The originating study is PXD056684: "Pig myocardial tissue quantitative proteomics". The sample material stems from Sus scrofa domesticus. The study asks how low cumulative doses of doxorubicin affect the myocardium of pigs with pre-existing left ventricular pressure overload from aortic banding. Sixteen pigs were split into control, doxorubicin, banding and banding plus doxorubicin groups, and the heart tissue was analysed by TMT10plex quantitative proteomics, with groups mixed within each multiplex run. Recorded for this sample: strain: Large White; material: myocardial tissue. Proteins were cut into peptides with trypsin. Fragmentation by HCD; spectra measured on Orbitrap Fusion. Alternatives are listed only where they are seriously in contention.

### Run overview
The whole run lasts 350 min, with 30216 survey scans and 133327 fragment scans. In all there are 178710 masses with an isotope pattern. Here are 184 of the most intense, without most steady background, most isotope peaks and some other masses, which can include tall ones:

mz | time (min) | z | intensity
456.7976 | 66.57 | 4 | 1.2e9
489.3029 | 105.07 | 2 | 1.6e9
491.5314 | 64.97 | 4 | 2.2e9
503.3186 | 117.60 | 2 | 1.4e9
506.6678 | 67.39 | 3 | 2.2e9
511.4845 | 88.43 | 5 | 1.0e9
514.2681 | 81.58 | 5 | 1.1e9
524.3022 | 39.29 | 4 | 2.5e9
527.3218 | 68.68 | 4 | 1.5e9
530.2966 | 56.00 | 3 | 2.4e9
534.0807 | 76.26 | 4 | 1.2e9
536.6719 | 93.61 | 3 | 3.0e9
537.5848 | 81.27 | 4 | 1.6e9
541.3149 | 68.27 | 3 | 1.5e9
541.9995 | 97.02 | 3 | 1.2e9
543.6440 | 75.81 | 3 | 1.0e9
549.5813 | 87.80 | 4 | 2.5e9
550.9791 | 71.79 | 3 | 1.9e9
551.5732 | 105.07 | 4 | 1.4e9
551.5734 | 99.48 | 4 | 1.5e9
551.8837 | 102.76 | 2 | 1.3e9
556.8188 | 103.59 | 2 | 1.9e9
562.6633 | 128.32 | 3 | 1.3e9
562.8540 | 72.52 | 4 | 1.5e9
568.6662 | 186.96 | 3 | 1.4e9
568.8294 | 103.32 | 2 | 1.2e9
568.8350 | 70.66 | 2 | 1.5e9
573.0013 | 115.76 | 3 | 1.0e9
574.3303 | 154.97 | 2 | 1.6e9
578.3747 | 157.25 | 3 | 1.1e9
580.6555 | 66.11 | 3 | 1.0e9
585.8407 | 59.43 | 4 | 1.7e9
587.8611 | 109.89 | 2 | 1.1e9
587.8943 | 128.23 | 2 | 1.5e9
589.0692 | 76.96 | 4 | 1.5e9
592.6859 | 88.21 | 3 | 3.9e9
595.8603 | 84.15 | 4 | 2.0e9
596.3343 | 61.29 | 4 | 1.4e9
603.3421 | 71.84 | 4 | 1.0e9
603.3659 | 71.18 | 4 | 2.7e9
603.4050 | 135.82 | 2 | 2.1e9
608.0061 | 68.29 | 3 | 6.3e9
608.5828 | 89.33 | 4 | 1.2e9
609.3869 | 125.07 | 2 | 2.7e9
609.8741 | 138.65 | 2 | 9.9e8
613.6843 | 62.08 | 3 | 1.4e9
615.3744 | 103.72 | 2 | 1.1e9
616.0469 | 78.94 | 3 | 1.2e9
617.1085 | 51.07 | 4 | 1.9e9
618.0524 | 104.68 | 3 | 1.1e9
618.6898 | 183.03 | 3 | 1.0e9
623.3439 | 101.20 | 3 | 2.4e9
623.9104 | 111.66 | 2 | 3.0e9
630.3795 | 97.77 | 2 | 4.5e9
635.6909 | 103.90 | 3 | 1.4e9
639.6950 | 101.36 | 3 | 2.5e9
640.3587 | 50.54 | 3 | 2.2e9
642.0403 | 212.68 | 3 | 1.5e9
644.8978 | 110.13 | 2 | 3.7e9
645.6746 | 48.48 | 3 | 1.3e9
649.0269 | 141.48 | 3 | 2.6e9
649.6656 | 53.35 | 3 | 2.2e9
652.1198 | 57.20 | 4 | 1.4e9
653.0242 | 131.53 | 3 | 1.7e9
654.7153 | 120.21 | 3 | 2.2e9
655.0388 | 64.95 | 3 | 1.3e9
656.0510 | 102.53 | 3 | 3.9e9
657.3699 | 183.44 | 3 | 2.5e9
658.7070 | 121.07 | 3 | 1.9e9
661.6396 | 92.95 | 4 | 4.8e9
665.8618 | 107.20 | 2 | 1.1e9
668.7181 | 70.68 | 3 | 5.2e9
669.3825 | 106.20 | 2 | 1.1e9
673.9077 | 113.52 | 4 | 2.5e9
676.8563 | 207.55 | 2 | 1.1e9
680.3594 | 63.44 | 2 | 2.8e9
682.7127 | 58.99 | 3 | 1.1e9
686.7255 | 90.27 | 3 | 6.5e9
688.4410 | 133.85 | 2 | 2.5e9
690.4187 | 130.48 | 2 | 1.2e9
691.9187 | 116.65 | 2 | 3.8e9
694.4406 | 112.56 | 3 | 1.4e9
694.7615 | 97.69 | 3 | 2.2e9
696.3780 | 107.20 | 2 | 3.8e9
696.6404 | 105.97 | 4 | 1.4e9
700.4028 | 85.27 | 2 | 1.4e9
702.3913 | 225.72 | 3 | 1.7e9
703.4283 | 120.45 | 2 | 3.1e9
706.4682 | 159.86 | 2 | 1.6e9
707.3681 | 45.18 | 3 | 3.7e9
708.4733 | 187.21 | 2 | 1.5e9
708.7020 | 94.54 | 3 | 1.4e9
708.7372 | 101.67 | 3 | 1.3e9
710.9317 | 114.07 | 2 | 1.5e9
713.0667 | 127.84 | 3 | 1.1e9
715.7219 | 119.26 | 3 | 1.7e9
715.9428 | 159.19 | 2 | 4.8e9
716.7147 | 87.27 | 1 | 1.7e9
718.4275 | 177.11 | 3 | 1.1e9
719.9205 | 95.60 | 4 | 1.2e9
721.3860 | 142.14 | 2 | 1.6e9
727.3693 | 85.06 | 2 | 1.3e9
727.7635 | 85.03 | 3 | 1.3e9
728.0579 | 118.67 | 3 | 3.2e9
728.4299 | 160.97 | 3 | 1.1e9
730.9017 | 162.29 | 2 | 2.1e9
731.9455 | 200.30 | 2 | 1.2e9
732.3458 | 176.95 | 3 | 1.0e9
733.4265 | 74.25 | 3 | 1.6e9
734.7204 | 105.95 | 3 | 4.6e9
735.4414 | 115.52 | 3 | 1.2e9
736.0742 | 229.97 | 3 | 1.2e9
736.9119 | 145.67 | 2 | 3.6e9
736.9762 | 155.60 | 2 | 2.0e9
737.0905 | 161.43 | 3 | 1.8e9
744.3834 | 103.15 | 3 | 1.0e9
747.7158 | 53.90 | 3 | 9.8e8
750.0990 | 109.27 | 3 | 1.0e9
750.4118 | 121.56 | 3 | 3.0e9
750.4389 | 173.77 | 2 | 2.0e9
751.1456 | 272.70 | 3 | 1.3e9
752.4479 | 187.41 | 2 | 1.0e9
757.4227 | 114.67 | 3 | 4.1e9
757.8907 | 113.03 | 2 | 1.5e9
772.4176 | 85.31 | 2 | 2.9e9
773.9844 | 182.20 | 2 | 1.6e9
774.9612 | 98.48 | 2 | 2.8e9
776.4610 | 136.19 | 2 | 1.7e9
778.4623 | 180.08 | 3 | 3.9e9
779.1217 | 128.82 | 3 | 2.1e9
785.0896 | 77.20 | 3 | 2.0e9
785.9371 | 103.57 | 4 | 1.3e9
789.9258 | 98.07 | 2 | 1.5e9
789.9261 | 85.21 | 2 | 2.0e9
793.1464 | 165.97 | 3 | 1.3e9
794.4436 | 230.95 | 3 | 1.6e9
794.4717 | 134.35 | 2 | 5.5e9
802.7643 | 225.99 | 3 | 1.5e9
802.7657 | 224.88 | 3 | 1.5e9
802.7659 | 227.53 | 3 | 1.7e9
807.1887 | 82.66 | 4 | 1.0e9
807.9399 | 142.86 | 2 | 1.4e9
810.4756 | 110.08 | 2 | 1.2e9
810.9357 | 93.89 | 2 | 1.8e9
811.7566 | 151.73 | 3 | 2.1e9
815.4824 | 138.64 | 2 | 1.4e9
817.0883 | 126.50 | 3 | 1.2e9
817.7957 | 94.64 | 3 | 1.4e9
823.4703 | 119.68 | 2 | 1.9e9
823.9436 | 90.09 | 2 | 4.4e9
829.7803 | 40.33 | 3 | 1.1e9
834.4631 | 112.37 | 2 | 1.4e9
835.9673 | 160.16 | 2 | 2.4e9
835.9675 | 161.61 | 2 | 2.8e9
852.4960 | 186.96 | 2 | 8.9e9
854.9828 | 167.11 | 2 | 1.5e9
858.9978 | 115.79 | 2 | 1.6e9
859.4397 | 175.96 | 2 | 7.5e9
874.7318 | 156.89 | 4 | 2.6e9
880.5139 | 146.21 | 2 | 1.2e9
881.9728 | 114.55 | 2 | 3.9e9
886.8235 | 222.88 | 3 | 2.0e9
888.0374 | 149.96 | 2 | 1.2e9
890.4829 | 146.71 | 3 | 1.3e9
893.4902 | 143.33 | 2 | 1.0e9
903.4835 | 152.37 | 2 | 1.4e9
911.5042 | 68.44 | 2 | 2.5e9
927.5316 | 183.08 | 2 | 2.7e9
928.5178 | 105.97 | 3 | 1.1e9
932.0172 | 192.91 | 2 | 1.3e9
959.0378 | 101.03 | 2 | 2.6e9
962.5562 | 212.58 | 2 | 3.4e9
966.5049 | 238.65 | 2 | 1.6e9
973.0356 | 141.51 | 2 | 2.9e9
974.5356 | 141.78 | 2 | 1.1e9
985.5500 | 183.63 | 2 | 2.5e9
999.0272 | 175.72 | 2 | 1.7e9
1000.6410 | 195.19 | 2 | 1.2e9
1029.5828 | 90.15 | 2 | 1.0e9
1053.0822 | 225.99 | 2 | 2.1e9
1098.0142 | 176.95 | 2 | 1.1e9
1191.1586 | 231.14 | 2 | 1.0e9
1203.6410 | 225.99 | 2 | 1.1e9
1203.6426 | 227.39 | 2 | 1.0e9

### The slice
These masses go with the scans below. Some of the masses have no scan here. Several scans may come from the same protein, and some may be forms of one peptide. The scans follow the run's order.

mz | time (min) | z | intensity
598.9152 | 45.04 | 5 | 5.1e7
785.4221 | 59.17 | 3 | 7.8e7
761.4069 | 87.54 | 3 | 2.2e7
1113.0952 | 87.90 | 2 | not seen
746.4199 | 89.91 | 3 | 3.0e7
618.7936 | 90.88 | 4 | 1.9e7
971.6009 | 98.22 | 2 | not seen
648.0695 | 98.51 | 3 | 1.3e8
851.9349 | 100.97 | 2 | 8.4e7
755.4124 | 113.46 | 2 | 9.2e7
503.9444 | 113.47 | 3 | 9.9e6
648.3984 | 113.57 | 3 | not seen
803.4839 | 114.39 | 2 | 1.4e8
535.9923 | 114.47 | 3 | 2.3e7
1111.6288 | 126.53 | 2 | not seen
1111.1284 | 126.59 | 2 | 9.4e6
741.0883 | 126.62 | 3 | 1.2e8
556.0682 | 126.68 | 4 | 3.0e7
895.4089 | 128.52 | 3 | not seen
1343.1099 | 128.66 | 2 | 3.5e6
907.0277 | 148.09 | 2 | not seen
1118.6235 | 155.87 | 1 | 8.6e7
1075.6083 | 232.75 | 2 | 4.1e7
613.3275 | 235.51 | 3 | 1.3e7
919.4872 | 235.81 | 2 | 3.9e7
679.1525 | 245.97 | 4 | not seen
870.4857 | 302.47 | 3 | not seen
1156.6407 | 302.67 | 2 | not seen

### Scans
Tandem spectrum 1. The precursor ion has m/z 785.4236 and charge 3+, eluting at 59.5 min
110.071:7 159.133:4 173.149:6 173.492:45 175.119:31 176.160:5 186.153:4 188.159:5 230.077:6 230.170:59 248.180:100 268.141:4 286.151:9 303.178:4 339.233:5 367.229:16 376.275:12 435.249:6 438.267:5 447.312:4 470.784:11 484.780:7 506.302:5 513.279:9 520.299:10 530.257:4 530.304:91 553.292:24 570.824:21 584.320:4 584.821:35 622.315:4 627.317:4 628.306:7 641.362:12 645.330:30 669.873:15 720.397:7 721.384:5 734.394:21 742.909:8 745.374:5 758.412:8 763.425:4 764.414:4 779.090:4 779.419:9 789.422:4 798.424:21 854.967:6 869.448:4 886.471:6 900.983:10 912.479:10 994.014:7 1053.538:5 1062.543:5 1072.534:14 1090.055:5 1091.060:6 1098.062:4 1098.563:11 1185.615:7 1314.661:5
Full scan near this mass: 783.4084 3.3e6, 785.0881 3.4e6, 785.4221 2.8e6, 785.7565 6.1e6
Call: none found

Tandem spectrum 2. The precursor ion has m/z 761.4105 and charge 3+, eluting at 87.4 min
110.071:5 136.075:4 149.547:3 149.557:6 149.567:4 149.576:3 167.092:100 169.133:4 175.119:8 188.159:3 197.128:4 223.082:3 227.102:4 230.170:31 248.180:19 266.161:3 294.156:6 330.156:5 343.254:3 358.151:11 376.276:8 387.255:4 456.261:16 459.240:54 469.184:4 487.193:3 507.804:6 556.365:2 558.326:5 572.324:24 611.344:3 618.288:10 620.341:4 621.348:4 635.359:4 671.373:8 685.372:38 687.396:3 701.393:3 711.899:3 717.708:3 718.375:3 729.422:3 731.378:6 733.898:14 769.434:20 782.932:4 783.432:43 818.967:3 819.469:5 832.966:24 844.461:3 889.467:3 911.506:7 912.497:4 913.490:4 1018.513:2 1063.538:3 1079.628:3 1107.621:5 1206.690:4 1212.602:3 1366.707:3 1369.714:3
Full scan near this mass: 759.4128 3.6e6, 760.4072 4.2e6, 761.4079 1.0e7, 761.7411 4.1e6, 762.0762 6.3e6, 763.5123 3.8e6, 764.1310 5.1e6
Call: [TMT6plex]-GGDPTK[TMT6plex]EPEPVVH[Carbamidomethyl]YEI
Confidence: 35%
Marked peaks:
| m/z | ion |
|---|---|
| 618.288 | y4 |
| 912.497 | y13(2+) |
| 459.240 | b3 |
| 507.804 | b6(2+) |
| 572.324 | b7(2+) |
| 685.372 | b9(2+) |
| 733.898 | b10(2+) |
| 783.432 | b11(2+) |
| 832.966 | b12(2+) |
| 469.184 | internal-H[Carbamidomethyl]YE-H2O |
| 487.193 | internal-H[Carbamidomethyl]YE |
| 556.365 | internal-PTK[TMT6plex] |
| 911.506 | internal-PTK[TMT6plex]EPE |
| 110.071 | immonium H |
| 136.075 | immonium Y |
| 230.170 | whole tag |

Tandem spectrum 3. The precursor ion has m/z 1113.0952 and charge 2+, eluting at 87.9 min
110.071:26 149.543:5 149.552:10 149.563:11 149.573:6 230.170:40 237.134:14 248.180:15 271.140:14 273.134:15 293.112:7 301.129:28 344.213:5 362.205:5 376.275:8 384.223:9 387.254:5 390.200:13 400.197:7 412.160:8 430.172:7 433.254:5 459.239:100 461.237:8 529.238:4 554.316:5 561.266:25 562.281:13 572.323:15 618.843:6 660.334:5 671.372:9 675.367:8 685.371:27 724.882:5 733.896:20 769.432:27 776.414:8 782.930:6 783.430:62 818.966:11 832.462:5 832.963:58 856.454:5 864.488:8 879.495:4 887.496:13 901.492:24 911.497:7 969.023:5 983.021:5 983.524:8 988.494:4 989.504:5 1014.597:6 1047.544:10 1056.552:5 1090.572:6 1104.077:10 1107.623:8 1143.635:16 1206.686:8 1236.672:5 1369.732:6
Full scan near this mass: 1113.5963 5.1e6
Call: [TMT6plex]-GGDPTK[TMT6plex]EPEPVVHYEI
Confidence: 99%
Marked peaks:
| m/z | ion |
|---|---|
| 561.266 | y4 |
| 660.334 | y5 |
| 856.454 | y7 |
| 344.213 | b2 |
| 459.239 | b3 |
| 1014.597 | b6 |
| 1143.635 | b7 |
| 1369.732 | b9 |
| 685.371 | b9(2+) |
| 733.896 | b10(2+) |
| 783.430 | b11(2+) |
| 832.963 | b12(2+) |
| 901.492 | b13(2+) |
| 983.021 | b14(2+) |
| 1047.544 | b15(2+) |
| 776.414 | y11-NH3(2+) |
| 237.134 | internal-VH |
| 273.134 | internal-HY-CO |
| 293.112 | internal-YE |
| 301.129 | internal-HY |
| 400.197 | internal-VHY |
| 412.160 | internal-HYE-H2O |
| 430.172 | internal-HYE |
| 433.254 | internal-PVVH |
| 529.238 | internal-VHYE |
| 911.497 | internal-PTK[TMT6plex]EPE |
| 110.071 | immonium H |
| 230.170 | whole tag |
| 983.524 | b14(2+) 13C |

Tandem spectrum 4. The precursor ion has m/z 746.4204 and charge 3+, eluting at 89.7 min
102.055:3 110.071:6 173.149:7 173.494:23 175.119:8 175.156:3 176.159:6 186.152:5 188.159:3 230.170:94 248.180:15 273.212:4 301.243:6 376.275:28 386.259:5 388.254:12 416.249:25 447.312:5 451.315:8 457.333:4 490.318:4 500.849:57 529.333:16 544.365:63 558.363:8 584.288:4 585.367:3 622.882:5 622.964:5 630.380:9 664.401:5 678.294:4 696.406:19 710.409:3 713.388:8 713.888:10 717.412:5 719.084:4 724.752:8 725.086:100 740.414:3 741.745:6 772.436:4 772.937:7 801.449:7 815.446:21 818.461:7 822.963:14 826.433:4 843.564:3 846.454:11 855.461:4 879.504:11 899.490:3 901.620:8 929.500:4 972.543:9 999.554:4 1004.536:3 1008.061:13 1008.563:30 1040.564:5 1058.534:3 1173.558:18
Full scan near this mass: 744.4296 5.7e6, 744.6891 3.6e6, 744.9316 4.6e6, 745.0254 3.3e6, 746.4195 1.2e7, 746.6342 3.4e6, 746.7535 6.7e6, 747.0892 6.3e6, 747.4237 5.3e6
Call: [TMT6plex]-WLTSEM[Oxidation]EDVK[TMT6plex]PAK[TMT6plex]
Confidence: 99%
Marked peaks:
| m/z | ion |
|---|---|
| 376.275 | y1 |
| 447.312 | y2 |
| 544.365 | y3 |
| 901.620 | y4 |
| 451.315 | y4(2+) |
| 500.849 | y5(2+) |
| 558.363 | y6(2+) |
| 622.882 | y7(2+) |
| 696.406 | y8(2+) |
| 416.249 | b1 |
| 529.333 | b2 |
| 630.380 | b3 |
| 717.412 | b4 |
| 846.454 | b5 |
| 664.401 | y8-CH4SO(2+) |
| 1058.534 | b7-CH4SO |
| 1173.558 | b8-CH4SO |
| 388.254 | a1 |
| 818.461 | a5 |
| 725.086 | prec-CH4SO(3+) |
| 740.414 | prec-H2O(3+) |
| 102.055 | immonium E |
| 230.170 | whole tag |

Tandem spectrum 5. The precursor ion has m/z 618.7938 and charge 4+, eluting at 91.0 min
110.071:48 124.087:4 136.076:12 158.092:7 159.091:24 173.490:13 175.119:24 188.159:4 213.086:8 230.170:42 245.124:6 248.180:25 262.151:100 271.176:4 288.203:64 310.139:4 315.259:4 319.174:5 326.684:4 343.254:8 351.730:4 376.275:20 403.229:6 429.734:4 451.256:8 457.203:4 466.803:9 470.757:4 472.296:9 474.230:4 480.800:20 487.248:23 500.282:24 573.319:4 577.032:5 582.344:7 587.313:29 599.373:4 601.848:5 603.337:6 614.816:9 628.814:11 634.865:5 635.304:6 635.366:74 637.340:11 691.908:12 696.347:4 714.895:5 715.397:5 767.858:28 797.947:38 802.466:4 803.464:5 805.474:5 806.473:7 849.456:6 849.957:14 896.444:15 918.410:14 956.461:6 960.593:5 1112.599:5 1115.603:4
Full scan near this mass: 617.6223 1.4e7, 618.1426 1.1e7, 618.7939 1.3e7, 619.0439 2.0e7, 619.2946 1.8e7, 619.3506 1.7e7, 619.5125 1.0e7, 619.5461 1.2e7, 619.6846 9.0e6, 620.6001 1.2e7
Call: [TMT6plex]-SQQERDPWYDWDHPDLR
Confidence: 99%
Marked peaks:
| m/z | ion |
|---|---|
| 175.119 | y1 |
| 288.203 | y2 |
| 403.229 | y3 |
| 500.282 | y4 |
| 637.340 | y5 |
| 319.174 | y5(2+) |
| 573.319 | b3 |
| 429.734 | b5(2+) |
| 487.248 | b6(2+) |
| 628.814 | b8(2+) |
| 767.858 | b10(2+) |
| 918.410 | b12(2+) |
| 158.092 | y1-NH3 |
| 271.176 | y2-NH3 |
| 956.461 | b6-NH3 |
| 110.071 | immonium H |
| 136.076 | immonium Y |
| 159.091 | immonium W |
| 230.170 | whole tag |
Looks chimeric with: [TMT6plex]-LEMK[TMT6plex]PPDIPDSR [z=3] - y2 262.151, b2 472.296, y4 474.230, y5 587.313, b3 603.337, y8 896.444, b4 960.593

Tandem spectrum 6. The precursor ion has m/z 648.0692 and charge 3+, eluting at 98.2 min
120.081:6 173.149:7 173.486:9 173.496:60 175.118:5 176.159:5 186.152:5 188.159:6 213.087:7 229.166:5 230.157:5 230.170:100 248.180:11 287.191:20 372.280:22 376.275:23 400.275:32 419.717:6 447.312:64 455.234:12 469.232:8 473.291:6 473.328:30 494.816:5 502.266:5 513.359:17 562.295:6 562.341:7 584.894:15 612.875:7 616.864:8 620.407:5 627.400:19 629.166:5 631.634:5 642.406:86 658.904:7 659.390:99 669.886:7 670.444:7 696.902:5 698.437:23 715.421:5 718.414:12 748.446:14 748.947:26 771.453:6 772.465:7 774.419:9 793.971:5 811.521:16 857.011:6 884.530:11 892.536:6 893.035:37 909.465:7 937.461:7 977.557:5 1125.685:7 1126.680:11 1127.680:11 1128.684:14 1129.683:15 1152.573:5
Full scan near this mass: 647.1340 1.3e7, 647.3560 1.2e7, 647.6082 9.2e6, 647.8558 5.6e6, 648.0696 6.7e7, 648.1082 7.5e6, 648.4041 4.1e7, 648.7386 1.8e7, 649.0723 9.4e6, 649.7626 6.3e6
Call: [TMT6plex]-GIINAIK[TMT6plex]DPDAK[TMT6plex]
Confidence: 99%
Marked peaks:
| m/z | ion |
|---|---|
| 376.275 | y1 |
| 447.312 | y2 |
| 562.341 | y3 |
| 659.390 | y4 |
| 774.419 | y5 |
| 715.421 | y9(2+) |
| 287.191 | b1 |
| 400.275 | b2 |
| 513.359 | b3 |
| 627.400 | b4 |
| 698.437 | b5 |
| 811.521 | b6 |
| 584.894 | b7(2+) |
| 642.406 | b8(2+) |
| 748.446 | b10(2+) |
| 372.280 | a2 |
| 670.444 | a5 |
| 213.087 | internal-DP |
| 473.291 | internal-K[TMT6plex]D |
| 230.170 | whole tag |
| 748.947 | b10(2+) 13C |

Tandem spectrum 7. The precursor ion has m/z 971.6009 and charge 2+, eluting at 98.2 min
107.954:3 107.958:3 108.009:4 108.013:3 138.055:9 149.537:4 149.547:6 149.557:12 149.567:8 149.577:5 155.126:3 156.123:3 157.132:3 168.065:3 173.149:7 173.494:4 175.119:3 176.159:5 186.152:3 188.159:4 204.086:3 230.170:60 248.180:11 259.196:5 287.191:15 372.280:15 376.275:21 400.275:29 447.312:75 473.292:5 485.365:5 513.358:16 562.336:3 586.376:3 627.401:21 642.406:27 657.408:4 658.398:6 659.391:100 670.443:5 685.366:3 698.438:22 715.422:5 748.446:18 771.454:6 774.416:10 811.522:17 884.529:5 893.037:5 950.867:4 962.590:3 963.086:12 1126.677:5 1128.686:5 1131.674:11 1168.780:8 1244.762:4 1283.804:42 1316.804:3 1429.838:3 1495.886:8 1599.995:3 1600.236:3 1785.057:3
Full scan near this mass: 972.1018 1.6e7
The same neutral mass as scan 6, at another charge and at about the same time. Shared peaks include scan 6's b8(2+), b10(2+), y1, y2, y3, y4, y5 and y9(2+).
Call: [TMT6plex]-GIINAIK[TMT6plex]DPDAK[TMT6plex]
Confidence: 99%
Marked peaks:
| m/z | ion |
|---|---|
| 376.275 | y1 |
| 447.312 | y2 |
| 562.336 | y3 |
| 659.391 | y4 |
| 774.416 | y5 |
| 1131.674 | y6 |
| 1244.762 | y7 |
| 658.398 | y8(2+) |
| 1429.838 | y9 |
| 715.422 | y9(2+) |
| 287.191 | b1 |
| 400.275 | b2 |
| 513.358 | b3 |
| 627.401 | b4 |
| 698.438 | b5 |
| 811.522 | b6 |
| 1168.780 | b7 |
| 1283.804 | b8 |
| 642.406 | b8(2+) |
| 1495.886 | b10 |
| 748.446 | b10(2+) |
| 259.196 | a1 |
| 372.280 | a2 |
| 485.365 | a3 |
| 670.443 | a5 |
| 962.590 | prec-H2O(2+) |
| 963.086 | prec-NH3(2+) |
| 473.292 | internal-K[TMT6plex]D |
| 586.376 | internal-IK[TMT6plex]D |
| 657.408 | internal-AIK[TMT6plex]D |
| 685.366 | internal-K[TMT6plex]DPD |
| 230.170 | whole tag |

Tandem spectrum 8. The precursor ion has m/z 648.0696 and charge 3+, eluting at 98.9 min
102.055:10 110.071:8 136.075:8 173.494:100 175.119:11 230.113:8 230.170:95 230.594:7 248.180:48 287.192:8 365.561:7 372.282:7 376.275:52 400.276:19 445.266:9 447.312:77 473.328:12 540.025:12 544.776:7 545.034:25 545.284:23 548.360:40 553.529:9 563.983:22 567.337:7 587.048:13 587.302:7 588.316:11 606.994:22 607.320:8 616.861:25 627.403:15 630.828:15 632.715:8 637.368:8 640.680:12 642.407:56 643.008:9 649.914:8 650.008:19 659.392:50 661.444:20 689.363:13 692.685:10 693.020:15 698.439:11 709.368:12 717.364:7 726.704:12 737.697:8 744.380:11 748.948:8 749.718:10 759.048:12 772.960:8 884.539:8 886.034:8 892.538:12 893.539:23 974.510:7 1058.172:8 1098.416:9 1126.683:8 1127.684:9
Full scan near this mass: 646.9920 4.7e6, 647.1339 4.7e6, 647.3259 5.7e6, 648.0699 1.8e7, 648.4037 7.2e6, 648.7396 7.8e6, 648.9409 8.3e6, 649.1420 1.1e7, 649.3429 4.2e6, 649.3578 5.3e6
Same neutral mass as scan 7, at another charge. Recurring here: scan 7's b1, b2, b4, b5, b8(2+), y1, y2 and y4.
Call: [TMT6plex]-GIINAIK[TMT6plex]DPDAK[TMT6plex]
Confidence: 99%
Marked peaks:
| m/z | ion |
|---|---|
| 376.275 | y1 |
| 447.312 | y2 |
| 659.392 | y4 |
| 287.192 | b1 |
| 400.276 | b2 |
| 627.403 | b4 |
| 698.439 | b5 |
| 642.407 | b8(2+) |
| 372.282 | a2 |
| 230.170 | whole tag |

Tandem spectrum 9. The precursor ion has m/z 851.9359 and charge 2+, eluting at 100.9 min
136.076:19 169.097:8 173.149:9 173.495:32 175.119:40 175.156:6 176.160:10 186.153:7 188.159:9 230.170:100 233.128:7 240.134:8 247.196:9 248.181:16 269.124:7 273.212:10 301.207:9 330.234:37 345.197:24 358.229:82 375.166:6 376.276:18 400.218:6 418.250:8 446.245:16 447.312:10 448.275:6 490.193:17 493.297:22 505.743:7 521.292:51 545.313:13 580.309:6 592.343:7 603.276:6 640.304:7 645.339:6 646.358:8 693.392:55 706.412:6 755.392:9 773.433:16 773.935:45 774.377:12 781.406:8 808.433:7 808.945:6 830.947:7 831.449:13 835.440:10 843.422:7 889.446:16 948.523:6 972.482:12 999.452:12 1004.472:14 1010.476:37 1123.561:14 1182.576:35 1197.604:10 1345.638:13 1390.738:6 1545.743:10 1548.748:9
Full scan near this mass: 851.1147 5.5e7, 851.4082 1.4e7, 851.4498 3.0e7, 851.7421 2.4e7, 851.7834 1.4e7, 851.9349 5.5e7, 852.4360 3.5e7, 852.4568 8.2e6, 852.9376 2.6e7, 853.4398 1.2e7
Call: [TMT6plex]-QYPYNDLYLER
Confidence: 99%
Marked peaks:
| m/z | ion |
|---|---|
| 175.119 | y1 |
| 580.309 | y4 |
| 693.392 | y5 |
| 1182.576 | y9 |
| 1345.638 | y10 |
| 358.229 | b1 |
| 521.292 | b2 |
| 781.406 | b4 |
| 1010.476 | b6 |
| 1123.561 | b7 |
| 400.218 | y3-NH3 |
| 330.234 | a1 |
| 493.297 | a2 |
| 843.422 | prec-NH3(2+) |
| 375.166 | internal-PYN |
| 490.193 | internal-PYND |
| 603.276 | internal-PYNDL |
| 136.076 | immonium Y |
| 230.170 | whole tag |
Looks chimeric with: [TMT6plex]-DATQEPTPAAAAAEPFDNSTYR [z=3] - y5 640.304, b4 645.339, b5 774.377, b7 972.482, y8 999.452

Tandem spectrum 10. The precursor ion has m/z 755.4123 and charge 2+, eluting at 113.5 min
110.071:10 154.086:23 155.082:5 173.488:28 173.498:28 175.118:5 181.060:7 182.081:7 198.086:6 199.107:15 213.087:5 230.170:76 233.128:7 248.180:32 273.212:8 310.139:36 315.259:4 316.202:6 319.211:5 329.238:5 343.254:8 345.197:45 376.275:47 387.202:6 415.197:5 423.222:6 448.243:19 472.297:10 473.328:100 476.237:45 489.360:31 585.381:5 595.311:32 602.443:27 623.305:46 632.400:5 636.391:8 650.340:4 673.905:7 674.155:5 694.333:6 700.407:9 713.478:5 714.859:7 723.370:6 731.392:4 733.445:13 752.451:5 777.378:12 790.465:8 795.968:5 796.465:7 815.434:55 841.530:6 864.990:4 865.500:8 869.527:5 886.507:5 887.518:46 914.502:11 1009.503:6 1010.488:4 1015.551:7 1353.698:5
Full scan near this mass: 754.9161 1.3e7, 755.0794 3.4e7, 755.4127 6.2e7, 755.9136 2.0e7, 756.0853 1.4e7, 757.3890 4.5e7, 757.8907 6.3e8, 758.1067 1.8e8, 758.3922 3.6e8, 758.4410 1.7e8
Call: [TMT6plex]-DMFPGPYPK[TMT6plex]
Confidence: 99%
Marked peaks:
| m/z | ion |
|---|---|
| 376.275 | y1 |
| 473.328 | y2 |
| 636.391 | y3 |
| 733.445 | y4 |
| 790.465 | y5 |
| 887.518 | y6 |
| 345.197 | b1 |
| 476.237 | b2 |
| 623.305 | b3 |
| 777.378 | b5 |
| 448.243 | a2 |
| 595.311 | a3 |
| 155.082 | internal-PG |
| 415.197 | internal-PGPY |
| 230.170 | whole tag |

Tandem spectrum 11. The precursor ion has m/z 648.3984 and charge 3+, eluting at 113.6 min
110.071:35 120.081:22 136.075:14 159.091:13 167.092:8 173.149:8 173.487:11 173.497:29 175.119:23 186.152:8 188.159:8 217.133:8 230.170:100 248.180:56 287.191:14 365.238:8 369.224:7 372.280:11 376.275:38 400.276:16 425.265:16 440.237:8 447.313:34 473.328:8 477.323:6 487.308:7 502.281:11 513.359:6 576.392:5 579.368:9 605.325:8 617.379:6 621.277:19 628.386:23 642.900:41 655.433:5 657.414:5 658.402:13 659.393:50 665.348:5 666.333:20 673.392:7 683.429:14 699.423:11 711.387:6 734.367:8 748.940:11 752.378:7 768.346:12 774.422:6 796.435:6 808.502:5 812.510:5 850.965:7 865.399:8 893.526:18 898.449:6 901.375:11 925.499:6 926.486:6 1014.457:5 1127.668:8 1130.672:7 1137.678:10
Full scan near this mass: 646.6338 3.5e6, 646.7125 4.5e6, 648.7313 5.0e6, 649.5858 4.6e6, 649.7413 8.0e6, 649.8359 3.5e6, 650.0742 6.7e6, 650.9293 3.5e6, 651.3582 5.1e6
Relative to scan 7, the neutral mass is about 0.99 Da heavier. The peaks in common include that scan's b1, b2, b3, y1, y2, y4, y5 and y8(2+). Shifted by that mass, divided by the ion's charge: scan 7's b4 to 628.386, b5 to 699.423, b6 to 812.510, b8(2+) to 642.900, b10(2+) to 748.940.
Call: [TMT6plex]-GIIN[Deamidated]AIK[TMT6plex]DPDAK[TMT6plex]
Confidence: 99%
Marked peaks:
| m/z | ion |
|---|---|
| 376.275 | y1 |
| 447.313 | y2 |
| 659.393 | y4 |
| 774.422 | y5 |
| 658.402 | y8(2+) |
| 287.191 | b1 |
| 400.276 | b2 |
| 513.359 | b3 |
| 628.386 | b4 |
| 699.423 | b5 |
| 812.510 | b6 |
| 642.900 | b8(2+) |
| 748.940 | b10(2+) |
| 372.280 | a2 |
| 657.414 | internal-N[Deamidated]AIK[TMT6plex] |
| 683.429 | internal-IK[TMT6plex]DP |
| 230.170 | whole tag |

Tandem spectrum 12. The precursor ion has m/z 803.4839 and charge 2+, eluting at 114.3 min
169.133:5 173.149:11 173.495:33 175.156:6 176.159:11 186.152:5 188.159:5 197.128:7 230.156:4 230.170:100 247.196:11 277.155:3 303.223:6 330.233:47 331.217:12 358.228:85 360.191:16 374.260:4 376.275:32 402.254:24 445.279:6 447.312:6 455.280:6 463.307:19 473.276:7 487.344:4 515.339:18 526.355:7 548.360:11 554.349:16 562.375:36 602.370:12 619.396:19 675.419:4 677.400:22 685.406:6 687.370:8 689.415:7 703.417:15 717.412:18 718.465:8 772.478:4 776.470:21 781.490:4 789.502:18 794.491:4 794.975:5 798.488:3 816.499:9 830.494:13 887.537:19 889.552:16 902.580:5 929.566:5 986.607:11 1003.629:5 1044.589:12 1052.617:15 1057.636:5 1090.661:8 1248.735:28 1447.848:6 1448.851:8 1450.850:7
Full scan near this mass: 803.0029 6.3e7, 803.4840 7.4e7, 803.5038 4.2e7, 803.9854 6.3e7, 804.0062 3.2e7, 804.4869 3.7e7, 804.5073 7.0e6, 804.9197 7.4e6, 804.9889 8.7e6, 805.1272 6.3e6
Call: [TMT6plex]-QPVYIVDVSK[TMT6plex]
Confidence: 99%
Marked peaks:
| m/z | ion |
|---|---|
| 376.275 | y1 |
| 463.307 | y2 |
| 562.375 | y3 |
| 677.400 | y4 |
| 776.470 | y5 |
| 889.552 | y6 |
| 445.279 | y6(2+) |
| 1052.617 | y7 |
| 1248.735 | y9 |
| 358.228 | b1 |
| 455.280 | b2 |
| 554.349 | b3 |
| 717.412 | b4 |
| 830.494 | b5 |
| 929.566 | b6 |
| 1044.589 | b7 |
| 330.233 | a1 |
| 526.355 | a3 |
| 689.415 | a4 |
| 794.975 | prec-NH3(2+) |
| 169.133 | internal-PV-CO |
| 197.128 | internal-PV |
| 277.155 | internal-YI |
| 360.191 | internal-PVY |
| 473.276 | internal-PVYI |
| 687.370 | internal-PVYIVD |
| 230.170 | whole tag |
Looks chimeric with: [TMT6plex]-TALSTIAVATAK[TMT6plex] [z=2] - b2 402.254, y2 447.312, b3 515.339, y3 548.360, b4 602.370, y4 619.396, b5 703.417, y5 718.465, y6 789.502, b6 816.499, b7 887.537, y7 902.580, b8 986.607, y8 1003.629, b9 1057.636, y9 1090.661

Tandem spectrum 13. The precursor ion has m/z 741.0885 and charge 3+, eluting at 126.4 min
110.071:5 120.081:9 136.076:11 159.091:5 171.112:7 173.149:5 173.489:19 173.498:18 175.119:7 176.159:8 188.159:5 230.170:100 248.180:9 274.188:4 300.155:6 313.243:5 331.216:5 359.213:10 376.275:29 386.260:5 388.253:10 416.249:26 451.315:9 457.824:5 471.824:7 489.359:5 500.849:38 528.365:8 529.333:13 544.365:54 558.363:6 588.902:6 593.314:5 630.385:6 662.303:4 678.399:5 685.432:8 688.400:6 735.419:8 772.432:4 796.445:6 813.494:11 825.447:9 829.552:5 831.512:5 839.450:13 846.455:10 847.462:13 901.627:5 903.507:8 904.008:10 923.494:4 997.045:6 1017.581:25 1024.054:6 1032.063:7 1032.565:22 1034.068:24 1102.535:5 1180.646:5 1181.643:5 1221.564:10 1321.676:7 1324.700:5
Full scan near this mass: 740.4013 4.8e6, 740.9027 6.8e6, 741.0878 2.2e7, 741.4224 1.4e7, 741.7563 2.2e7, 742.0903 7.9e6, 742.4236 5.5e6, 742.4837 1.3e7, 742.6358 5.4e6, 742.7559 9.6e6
Against scan 4, the neutral mass is about 16.00 Da lighter. Recurring here: scan 4's b3, b5, y1, y3, y4, y4(2+), y5(2+) and y6(2+). Moved by the same mass, divided by the ion's charge: that scan's y8(2+) to 688.400.
Call: [TMT6plex]-WLTSEMEDVK[TMT6plex]PAK[TMT6plex]
Confidence: 99%
Marked peaks:
| m/z | ion |
|---|---|
| 376.275 | y1 |
| 544.365 | y3 |
| 901.627 | y4 |
| 451.315 | y4(2+) |
| 500.849 | y5(2+) |
| 558.363 | y6(2+) |
| 688.400 | y8(2+) |
| 796.445 | y10(2+) |
| 903.507 | y12(2+) |
| 416.249 | b1 |
| 529.333 | b2 |
| 630.385 | b3 |
| 846.455 | b5 |
| 1221.564 | b8 |
| 839.450 | b10(2+) |
| 923.494 | b12(2+) |
| 388.253 | a1 |
| 735.419 | prec-NH3(3+) |
| 159.091 | immonium W |
| 230.170 | whole tag |
| 904.008 | y12(2+) 13C |

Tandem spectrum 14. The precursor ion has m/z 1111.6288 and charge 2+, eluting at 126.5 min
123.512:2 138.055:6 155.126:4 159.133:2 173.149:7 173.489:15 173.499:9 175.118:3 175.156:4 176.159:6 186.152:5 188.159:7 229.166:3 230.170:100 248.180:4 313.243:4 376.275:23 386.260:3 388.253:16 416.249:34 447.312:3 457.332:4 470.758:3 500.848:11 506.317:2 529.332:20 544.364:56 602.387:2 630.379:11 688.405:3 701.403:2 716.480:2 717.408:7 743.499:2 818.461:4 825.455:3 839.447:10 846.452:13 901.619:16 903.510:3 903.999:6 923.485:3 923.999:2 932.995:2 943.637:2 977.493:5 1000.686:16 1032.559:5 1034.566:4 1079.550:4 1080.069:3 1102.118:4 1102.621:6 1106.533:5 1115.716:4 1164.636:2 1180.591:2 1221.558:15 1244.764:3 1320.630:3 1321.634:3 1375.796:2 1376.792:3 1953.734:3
Call: [TMT6plex]-WLTSEMEDVK[TMT6plex]PAK[TMT6plex] picked at isotope +1
Confidence: 99%
Marked peaks:
| m/z | ion |
|---|---|
| 376.275 | y1 |
| 447.312 | y2 |
| 544.364 | y3 |
| 901.619 | y4 |
| 1000.686 | y5 |
| 1115.716 | y6 |
| 1244.764 | y7 |
| 1375.796 | y8 |
| 688.405 | y8(2+) |
| 903.510 | y12(2+) |
| 416.249 | b1 |
| 529.332 | b2 |
| 630.379 | b3 |
| 717.408 | b4 |
| 846.452 | b5 |
| 977.493 | b6 |
| 1106.533 | b7 |
| 1221.558 | b8 |
| 1320.630 | b9 |
| 839.447 | b10(2+) |
| 923.485 | b12(2+) |
| 388.253 | a1 |
| 602.387 | a3 |
| 818.461 | a5 |
| 1102.118 | prec-H2O(2+) |
| 1102.621 | prec-NH3(2+) |
| 457.332 | internal-VK[TMT6plex] |
| 701.403 | internal-EDVK[TMT6plex] |
| 230.170 | whole tag |
| 1321.634 | b9 13C |
| 1376.792 | y8 13C |

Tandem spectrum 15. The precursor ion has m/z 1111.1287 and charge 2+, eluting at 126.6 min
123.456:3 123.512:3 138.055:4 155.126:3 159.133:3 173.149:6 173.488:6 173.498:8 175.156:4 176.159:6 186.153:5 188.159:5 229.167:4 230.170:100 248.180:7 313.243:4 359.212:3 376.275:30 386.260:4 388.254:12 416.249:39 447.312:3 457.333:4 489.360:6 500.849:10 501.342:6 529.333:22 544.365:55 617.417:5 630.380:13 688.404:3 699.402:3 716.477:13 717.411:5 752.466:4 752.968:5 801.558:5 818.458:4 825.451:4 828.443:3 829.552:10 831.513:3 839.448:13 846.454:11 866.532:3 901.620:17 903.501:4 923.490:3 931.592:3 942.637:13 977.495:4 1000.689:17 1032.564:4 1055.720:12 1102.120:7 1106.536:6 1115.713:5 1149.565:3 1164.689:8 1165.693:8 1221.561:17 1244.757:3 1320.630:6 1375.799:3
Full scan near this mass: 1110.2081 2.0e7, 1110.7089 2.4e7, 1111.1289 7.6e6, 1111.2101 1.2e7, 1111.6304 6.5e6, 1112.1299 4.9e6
The same neutral mass as scan 13, in a different charge state and at about the same time. Recurring here: scan 13's b8, b10(2+), b12(2+), y1, y3, y4, y8(2+) and y12(2+).
Call: [TMT6plex]-WLTSEMEDVK[TMT6plex]PAK[TMT6plex]
Confidence: 99%
Marked peaks:
| m/z | ion |
|---|---|
| 376.275 | y1 |
| 447.312 | y2 |
| 544.365 | y3 |
| 901.620 | y4 |
| 1000.689 | y5 |
| 1115.713 | y6 |
| 1244.757 | y7 |
| 1375.799 | y8 |
| 688.404 | y8(2+) |
| 903.501 | y12(2+) |
| 416.249 | b1 |
| 529.333 | b2 |
| 630.380 | b3 |
| 717.411 | b4 |
| 846.454 | b5 |
| 977.495 | b6 |
| 1106.536 | b7 |
| 1221.561 | b8 |
| 1320.630 | b9 |
| 839.448 | b10(2+) |
| 923.490 | b12(2+) |
| 699.402 | b4-H2O |
| 828.443 | b5-H2O |
| 388.254 | a1 |
| 501.342 | a2 |
| 818.458 | a5 |
| 1102.120 | prec-H2O(2+) |
| 457.333 | internal-VK[TMT6plex] |
| 230.170 | whole tag |
Looks chimeric with: [TMT6plex]-EK[TMT6plex]LILPHVDVQLK[TMT6plex] [z=2] - y2 489.360, y3 617.417, b3 829.552, y5 831.513, b4 942.637, b5 1055.720, y8 1164.689

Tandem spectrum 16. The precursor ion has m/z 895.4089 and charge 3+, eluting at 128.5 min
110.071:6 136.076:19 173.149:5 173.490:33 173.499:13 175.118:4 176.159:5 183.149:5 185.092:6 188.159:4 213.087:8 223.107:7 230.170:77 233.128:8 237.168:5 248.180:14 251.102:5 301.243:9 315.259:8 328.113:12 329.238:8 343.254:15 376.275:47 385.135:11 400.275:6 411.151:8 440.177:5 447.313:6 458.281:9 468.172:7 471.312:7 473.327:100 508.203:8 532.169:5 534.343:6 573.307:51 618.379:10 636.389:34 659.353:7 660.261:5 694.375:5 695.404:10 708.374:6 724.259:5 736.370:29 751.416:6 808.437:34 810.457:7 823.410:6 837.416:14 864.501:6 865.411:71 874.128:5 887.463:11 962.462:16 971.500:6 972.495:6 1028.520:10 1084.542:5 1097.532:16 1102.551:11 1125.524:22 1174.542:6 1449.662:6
Call: [TMT6plex]-VEDYEPYPDDGM[Oxidation]GYGDYPK[TMT6plex]
Confidence: 99%
Marked peaks:
| m/z | ion |
|---|---|
| 376.275 | y1 |
| 473.327 | y2 |
| 237.168 | y2(2+) |
| 636.389 | y3 |
| 751.416 | y4 |
| 808.437 | y5 |
| 971.500 | y6 |
| 1028.520 | y7 |
| 329.238 | b1 |
| 458.281 | b2 |
| 573.307 | b3 |
| 736.370 | b4 |
| 865.411 | b5 |
| 962.462 | b6 |
| 1125.524 | b7 |
| 618.379 | y3-H2O |
| 301.243 | a1 |
| 708.374 | a4 |
| 837.416 | a5 |
| 1097.532 | a7 |
| 185.092 | internal-PD-CO |
| 213.087 | internal-PD |
| 328.113 | internal-PDD |
| 385.135 | internal-PDDG |
| 532.169 | internal-PDDGM[Oxidation] |
| 136.076 | immonium Y |
| 230.170 | whole tag |
| 972.495 | y6 13C |

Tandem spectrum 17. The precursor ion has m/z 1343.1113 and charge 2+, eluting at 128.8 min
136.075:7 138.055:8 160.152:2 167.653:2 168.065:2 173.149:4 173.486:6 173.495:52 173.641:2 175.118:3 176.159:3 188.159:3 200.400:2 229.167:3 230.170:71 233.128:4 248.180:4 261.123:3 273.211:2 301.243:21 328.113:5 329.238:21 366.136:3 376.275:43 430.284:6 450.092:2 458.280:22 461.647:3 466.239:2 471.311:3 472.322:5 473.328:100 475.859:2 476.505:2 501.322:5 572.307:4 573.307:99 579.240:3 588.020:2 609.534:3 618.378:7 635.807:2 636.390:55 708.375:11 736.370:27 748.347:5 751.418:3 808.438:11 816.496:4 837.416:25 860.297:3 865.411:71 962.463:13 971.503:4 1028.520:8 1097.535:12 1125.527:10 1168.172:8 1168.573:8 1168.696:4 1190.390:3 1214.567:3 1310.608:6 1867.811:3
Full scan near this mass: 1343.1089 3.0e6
Call: [TMT6plex]-VEDYEPYPDDGM[Oxidation]GYGDYPK[TMT6plex] picked at isotope +1
Confidence: 95%
Marked peaks:
| m/z | ion |
|---|---|
| 376.275 | y1 |
| 473.328 | y2 |
| 636.390 | y3 |
| 751.418 | y4 |
| 808.438 | y5 |
| 971.503 | y6 |
| 1028.520 | y7 |
| 329.238 | b1 |
| 458.280 | b2 |
| 573.307 | b3 |
| 736.370 | b4 |
| 865.411 | b5 |
| 962.463 | b6 |
| 1125.527 | b7 |
| 618.378 | y3-H2O |
| 1168.573 | y9-CH4SO |
| 1214.567 | y9-H2O |
| 301.243 | a1 |
| 430.284 | a2 |
| 708.375 | a4 |
| 837.416 | a5 |
| 1097.535 | a7 |
| 1310.608 | prec-CH4SO(2+) |
| 233.128 | internal-PY-CO |
| 261.123 | internal-PY |
| 328.113 | internal-PDD |
| 136.075 | immonium Y |
| 230.170 | whole tag |

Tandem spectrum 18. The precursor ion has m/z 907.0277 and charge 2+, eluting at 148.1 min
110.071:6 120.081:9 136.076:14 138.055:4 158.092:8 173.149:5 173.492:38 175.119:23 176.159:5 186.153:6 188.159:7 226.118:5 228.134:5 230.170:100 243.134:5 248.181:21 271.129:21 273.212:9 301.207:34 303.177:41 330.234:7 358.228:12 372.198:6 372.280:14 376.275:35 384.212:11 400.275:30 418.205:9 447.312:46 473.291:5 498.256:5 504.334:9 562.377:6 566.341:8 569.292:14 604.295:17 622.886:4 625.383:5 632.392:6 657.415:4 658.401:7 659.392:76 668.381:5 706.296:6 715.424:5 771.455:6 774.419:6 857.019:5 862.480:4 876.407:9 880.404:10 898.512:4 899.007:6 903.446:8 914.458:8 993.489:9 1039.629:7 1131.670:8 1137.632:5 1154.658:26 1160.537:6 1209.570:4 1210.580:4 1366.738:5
Call: [TMT6plex]-GIINAIK[Succinyl]DPDAK[TMT6plex]
Confidence: 35%
Marked peaks:
| m/z | ion |
|---|---|
| 376.275 | y1 |
| 447.312 | y2 |
| 659.392 | y4 |
| 774.419 | y5 |
| 400.275 | b2 |
| 1039.629 | b7 |
| 1154.658 | b8 |
| 1366.738 | b10 |
| 1137.632 | b8-NH3 |
| 372.280 | a2 |
| 898.512 | prec-NH3(2+) |
| 230.170 | whole tag |
| 899.007 | prec-NH3(2+) 13C |

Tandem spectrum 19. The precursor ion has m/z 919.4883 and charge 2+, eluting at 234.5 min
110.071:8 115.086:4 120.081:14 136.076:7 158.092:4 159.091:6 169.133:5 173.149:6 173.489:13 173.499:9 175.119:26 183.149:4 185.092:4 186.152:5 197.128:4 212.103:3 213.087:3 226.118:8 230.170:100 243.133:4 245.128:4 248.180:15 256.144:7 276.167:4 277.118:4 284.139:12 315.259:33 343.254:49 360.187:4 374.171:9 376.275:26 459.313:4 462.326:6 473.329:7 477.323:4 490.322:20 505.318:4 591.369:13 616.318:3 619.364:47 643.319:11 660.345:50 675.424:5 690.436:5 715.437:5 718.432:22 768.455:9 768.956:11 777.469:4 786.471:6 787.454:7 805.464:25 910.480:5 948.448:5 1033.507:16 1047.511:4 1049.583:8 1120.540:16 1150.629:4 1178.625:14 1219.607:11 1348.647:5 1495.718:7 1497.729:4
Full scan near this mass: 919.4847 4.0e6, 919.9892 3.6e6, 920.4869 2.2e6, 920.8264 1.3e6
Call: [TMT6plex]-LFEVSPFEPWTTR
Confidence: 99%
Marked peaks:
| m/z | ion |
|---|---|
| 175.119 | y1 |
| 276.167 | y2 |
| 660.345 | y5 |
| 1033.507 | y8 |
| 1120.540 | y9 |
| 1219.607 | y10 |
| 1348.647 | y11 |
| 1495.718 | y12 |
| 343.254 | b1 |
| 490.322 | b2 |
| 619.364 | b3 |
| 718.432 | b4 |
| 805.464 | b5 |
| 1049.583 | b7 |
| 1178.625 | b8 |
| 158.092 | y1-NH3 |
| 360.187 | y3-NH3 |
| 643.319 | y5-NH3 |
| 787.454 | b5-H2O |
| 315.259 | a1 |
| 462.326 | a2 |
| 591.369 | a3 |
| 690.436 | a4 |
| 777.469 | a5 |
| 1150.629 | a8 |
| 910.480 | prec-H2O(2+) |
| 185.092 | internal-SP |
| 245.128 | internal-PF |
| 256.144 | internal-PW-CO |
| 277.118 | internal-FE |
| 284.139 | internal-PW |
| 374.171 | internal-PFE |
| 120.081 | immonium F |
| 159.091 | immonium W |
| 230.170 | whole tag |

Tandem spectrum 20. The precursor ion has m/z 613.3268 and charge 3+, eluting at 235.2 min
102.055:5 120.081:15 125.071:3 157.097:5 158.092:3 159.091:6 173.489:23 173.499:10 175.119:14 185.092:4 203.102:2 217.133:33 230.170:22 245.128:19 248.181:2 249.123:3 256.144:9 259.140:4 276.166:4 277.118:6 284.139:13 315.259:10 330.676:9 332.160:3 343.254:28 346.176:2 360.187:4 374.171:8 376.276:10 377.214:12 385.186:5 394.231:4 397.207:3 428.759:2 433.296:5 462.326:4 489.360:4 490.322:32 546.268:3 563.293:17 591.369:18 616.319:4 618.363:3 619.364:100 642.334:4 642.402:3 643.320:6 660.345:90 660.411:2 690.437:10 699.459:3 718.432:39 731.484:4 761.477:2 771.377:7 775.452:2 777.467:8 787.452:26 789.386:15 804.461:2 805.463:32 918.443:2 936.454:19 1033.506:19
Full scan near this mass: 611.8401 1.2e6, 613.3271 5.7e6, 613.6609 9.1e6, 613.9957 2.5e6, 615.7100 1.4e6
The same neutral mass as scan 19, in a different charge state. Recurring here: scan 19's b2, b3, b4, b5, y1, y2, y5 and y8.
Call: [TMT6plex]-LFEVSPFEPWTTR
Confidence: 99%
Marked peaks:
| m/z | ion |
|---|---|
| 175.119 | y1 |
| 276.166 | y2 |
| 377.214 | y3 |
| 563.293 | y4 |
| 660.345 | y5 |
| 330.676 | y5(2+) |
| 789.386 | y6 |
| 936.454 | y7 |
| 1033.506 | y8 |
| 343.254 | b1 |
| 490.322 | b2 |
| 619.364 | b3 |
| 718.432 | b4 |
| 805.463 | b5 |
| 158.092 | y1-NH3 |
| 259.140 | y2-NH3 |
| 360.187 | y3-NH3 |
| 546.268 | y4-NH3 |
| 642.334 | y5-H2O |
| 643.320 | y5-NH3 |
| 771.377 | y6-H2O |
| 918.443 | y7-H2O |
| 787.452 | b5-H2O |
| 315.259 | a1 |
| 462.326 | a2 |
| 591.369 | a3 |
| 690.437 | a4 |
| 777.467 | a5 |
| 157.097 | internal-SP-CO |
| 185.092 | internal-SP |
| 203.102 | internal-TT |
| 217.133 | internal-PF-CO |
| 245.128 | internal-PF |
| 249.123 | internal-FE-CO |
| 256.144 | internal-PW-CO |
| 277.118 | internal-FE |
| 284.139 | internal-PW |
| 332.160 | internal-SPF |
| 374.171 | internal-PFE |
| 385.186 | internal-PWT |
| 102.055 | immonium E |
| 120.081 | immonium F |
| 159.091 | immonium W |
| 230.170 | whole tag |

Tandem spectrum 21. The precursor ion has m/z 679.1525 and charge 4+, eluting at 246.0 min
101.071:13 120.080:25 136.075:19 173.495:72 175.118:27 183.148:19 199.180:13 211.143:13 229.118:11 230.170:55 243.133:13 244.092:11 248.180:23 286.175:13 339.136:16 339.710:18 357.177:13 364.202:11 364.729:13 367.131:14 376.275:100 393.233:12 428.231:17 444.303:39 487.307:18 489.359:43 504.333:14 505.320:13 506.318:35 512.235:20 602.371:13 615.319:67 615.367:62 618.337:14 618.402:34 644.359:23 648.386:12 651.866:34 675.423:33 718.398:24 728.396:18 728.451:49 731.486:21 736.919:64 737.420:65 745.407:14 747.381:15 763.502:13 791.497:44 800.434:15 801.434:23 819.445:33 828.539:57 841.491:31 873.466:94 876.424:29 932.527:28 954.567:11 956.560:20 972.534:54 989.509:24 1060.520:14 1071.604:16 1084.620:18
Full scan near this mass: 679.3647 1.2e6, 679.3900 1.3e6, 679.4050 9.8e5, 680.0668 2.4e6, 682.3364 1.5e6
Call: [TMT6plex]-TLPHLPGLEDLGIQATPLELK[TMT6plex]
Confidence: 99%
Marked peaks:
| m/z | ion |
|---|---|
| 376.275 | y1 |
| 489.359 | y2 |
| 618.402 | y3 |
| 731.486 | y4 |
| 828.539 | y5 |
| 444.303 | b2 |
| 339.710 | b4(2+) |
| 791.497 | b5 |
| 651.866 | b10(2+) |
| 736.919 | b12(2+) |
| 763.502 | a5 |
| 512.235 | internal-PGLED |
| 101.071 | immonium Q |
| 230.170 | whole tag |
| 737.420 | b12(2+) 13C |

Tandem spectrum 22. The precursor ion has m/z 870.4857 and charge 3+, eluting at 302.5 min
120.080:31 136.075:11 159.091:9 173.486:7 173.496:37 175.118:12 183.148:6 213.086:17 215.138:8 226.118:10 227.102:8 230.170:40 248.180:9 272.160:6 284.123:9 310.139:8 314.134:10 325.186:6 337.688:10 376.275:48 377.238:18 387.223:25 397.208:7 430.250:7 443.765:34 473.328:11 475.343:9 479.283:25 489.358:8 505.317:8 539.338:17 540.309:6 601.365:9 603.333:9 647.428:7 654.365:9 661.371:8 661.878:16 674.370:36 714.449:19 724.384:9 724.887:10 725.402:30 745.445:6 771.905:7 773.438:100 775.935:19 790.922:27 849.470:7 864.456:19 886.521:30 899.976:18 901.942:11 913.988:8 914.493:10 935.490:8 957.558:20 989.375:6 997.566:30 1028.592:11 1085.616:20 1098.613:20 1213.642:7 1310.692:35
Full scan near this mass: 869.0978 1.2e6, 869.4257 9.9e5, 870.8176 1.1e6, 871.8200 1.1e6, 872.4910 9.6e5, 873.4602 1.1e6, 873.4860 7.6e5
Call: [TMT6plex]-FPEAVLAAGLTPDTPADILALER
Confidence: 99%
Marked peaks:
| m/z | ion |
|---|---|
| 175.118 | y1 |
| 601.365 | y5 |
| 714.449 | y6 |
| 997.566 | y9 |
| 1098.613 | y10 |
| 1213.642 | y11 |
| 1310.692 | y12 |
| 377.238 | b1 |
| 603.333 | b3 |
| 674.370 | b4 |
| 773.438 | b5 |
| 886.521 | b6 |
| 957.558 | b7 |
| 1028.592 | b8 |
| 1085.616 | b9 |
| 745.445 | a5 |
| 272.160 | internal-GLT |
| 284.123 | internal-PAD |
| 314.134 | internal-TPD |
| 397.208 | internal-PEAV |
| 120.080 | immonium F |
| 230.170 | whole tag |

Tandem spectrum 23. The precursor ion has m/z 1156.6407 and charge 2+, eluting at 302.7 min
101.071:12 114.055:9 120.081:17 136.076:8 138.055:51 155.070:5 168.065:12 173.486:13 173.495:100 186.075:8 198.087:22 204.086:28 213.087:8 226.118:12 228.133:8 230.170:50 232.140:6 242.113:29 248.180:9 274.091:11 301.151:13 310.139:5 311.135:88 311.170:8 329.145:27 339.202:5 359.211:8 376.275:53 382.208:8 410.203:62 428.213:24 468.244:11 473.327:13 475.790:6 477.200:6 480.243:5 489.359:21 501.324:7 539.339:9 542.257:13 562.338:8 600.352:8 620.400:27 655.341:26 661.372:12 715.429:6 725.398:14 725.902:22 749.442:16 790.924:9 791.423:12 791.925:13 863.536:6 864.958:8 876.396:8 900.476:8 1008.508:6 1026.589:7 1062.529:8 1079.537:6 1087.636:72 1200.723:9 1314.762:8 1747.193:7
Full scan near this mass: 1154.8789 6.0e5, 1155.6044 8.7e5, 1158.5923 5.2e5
Call: [Acetyl]-AQSVNITELNLPQLEMLK[TMT6plex]
Confidence: 99%
Marked peaks:
| m/z | ion |
|---|---|
| 376.275 | y1 |
| 489.359 | y2 |
| 620.400 | y3 |
| 749.442 | y4 |
| 1087.636 | y7 |
| 1200.723 | y8 |
| 1314.762 | y9 |
| 114.055 | b1 |
| 242.113 | b2 |
| 329.145 | b3 |
| 428.213 | b4 |
| 542.257 | b5 |
| 655.341 | b6 |
| 311.135 | b3-H2O |
| 410.203 | b4-H2O |
| 301.151 | a3 |
| 226.118 | internal-PQ |
| 228.133 | internal-NI |
| 339.202 | internal-LPQ |
| 468.244 | internal-PQLE |
| 101.071 | immonium Q |
| 230.170 | whole tag |

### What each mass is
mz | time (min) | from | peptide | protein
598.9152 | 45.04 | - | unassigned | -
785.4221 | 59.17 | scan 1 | unassigned | -
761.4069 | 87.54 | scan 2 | [TMT6plex]-GGDPTK[TMT6plex]EPEPVVH[Carbamidomethyl]YEI (only a guess) | NDUFB8, if the peptide is right
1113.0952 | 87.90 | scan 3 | [TMT6plex]-GGDPTK[TMT6plex]EPEPVVHYEI | NDUFB8
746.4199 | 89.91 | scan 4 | [TMT6plex]-WLTSEM[Oxidation]EDVK[TMT6plex]PAK[TMT6plex] | NDUFA9
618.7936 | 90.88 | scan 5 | [TMT6plex]-SQQERDPWYDWDHPDLR | NDUFB8
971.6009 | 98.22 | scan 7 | [TMT6plex]-GIINAIK[TMT6plex]DPDAK[TMT6plex] | NDUFA9
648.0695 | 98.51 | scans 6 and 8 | [TMT6plex]-GIINAIK[TMT6plex]DPDAK[TMT6plex] | NDUFA9
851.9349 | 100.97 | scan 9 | [TMT6plex]-QYPYNDLYLER | NDUFB8
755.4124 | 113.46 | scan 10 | [TMT6plex]-DMFPGPYPK[TMT6plex] | NDUFB8
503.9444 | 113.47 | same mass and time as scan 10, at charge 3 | [TMT6plex]-DMFPGPYPK[TMT6plex] | NDUFB8
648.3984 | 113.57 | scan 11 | [TMT6plex]-GIIN[Deamidated]AIK[TMT6plex]DPDAK[TMT6plex] | NDUFA9
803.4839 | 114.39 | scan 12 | [TMT6plex]-QPVYIVDVSK[TMT6plex] | NDUFA9
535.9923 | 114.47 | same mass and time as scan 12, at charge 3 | [TMT6plex]-QPVYIVDVSK[TMT6plex] | NDUFA9
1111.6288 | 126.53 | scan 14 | [TMT6plex]-WLTSEMEDVK[TMT6plex]PAK[TMT6plex] picked at isotope +1 | NDUFA9
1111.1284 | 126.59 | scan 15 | [TMT6plex]-WLTSEMEDVK[TMT6plex]PAK[TMT6plex] | NDUFA9
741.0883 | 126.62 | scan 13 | [TMT6plex]-WLTSEMEDVK[TMT6plex]PAK[TMT6plex] | NDUFA9
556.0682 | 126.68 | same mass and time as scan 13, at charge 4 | [TMT6plex]-WLTSEMEDVK[TMT6plex]PAK[TMT6plex] | NDUFA9
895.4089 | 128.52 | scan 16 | [TMT6plex]-VEDYEPYPDDGM[Oxidation]GYGDYPK[TMT6plex] | NDUFB8
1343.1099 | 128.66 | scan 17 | [TMT6plex]-VEDYEPYPDDGM[Oxidation]GYGDYPK[TMT6plex] picked at isotope +1 | NDUFB8
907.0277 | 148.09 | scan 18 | [TMT6plex]-GIINAIK[Succinyl]DPDAK[TMT6plex] (only a guess) | NDUFA9, if the peptide is right
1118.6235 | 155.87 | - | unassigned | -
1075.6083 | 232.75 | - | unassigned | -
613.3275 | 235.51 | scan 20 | [TMT6plex]-LFEVSPFEPWTTR | NDUFA9
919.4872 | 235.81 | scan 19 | [TMT6plex]-LFEVSPFEPWTTR | NDUFA9
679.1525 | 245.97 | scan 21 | [TMT6plex]-TLPHLPGLEDLGIQATPLELK[TMT6plex] | NDUFA9
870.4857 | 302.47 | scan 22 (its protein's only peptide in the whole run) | [TMT6plex]-FPEAVLAAGLTPDTPADILALER | Threonine synthase-like 2 (A0A8D1QZ96) (rests on one peptide)
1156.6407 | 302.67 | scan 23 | [Acetyl]-AQSVNITELNLPQLEMLK[TMT6plex] | PFDN5

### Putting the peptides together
- Scans 3, 5, 9, 10, 16 and 17: 5 peptides of NADH dehydrogenase [ubiquinone] 1 beta subcomplex subunit 8, mitochondrial (NDUFB8, F1RWL7). These scans cover residues 35-43, 59-77, 82-98 and 160-186 of its 186 residues. Scan 2 may belong here too.
- Scans 4, 6, 7, 8, 11, 12, 13, 14, 15, 19, 20 and 21: 5 peptides of NADH dehydrogenase [ubiquinone] 1 alpha subcomplex subunit 9, mitochondrial (NDUFA9, A0A287AE88). These scans cover residues 238-259, 304-316, 358-378 and 391-403 of its 407 residues. Scan 18 may belong here too.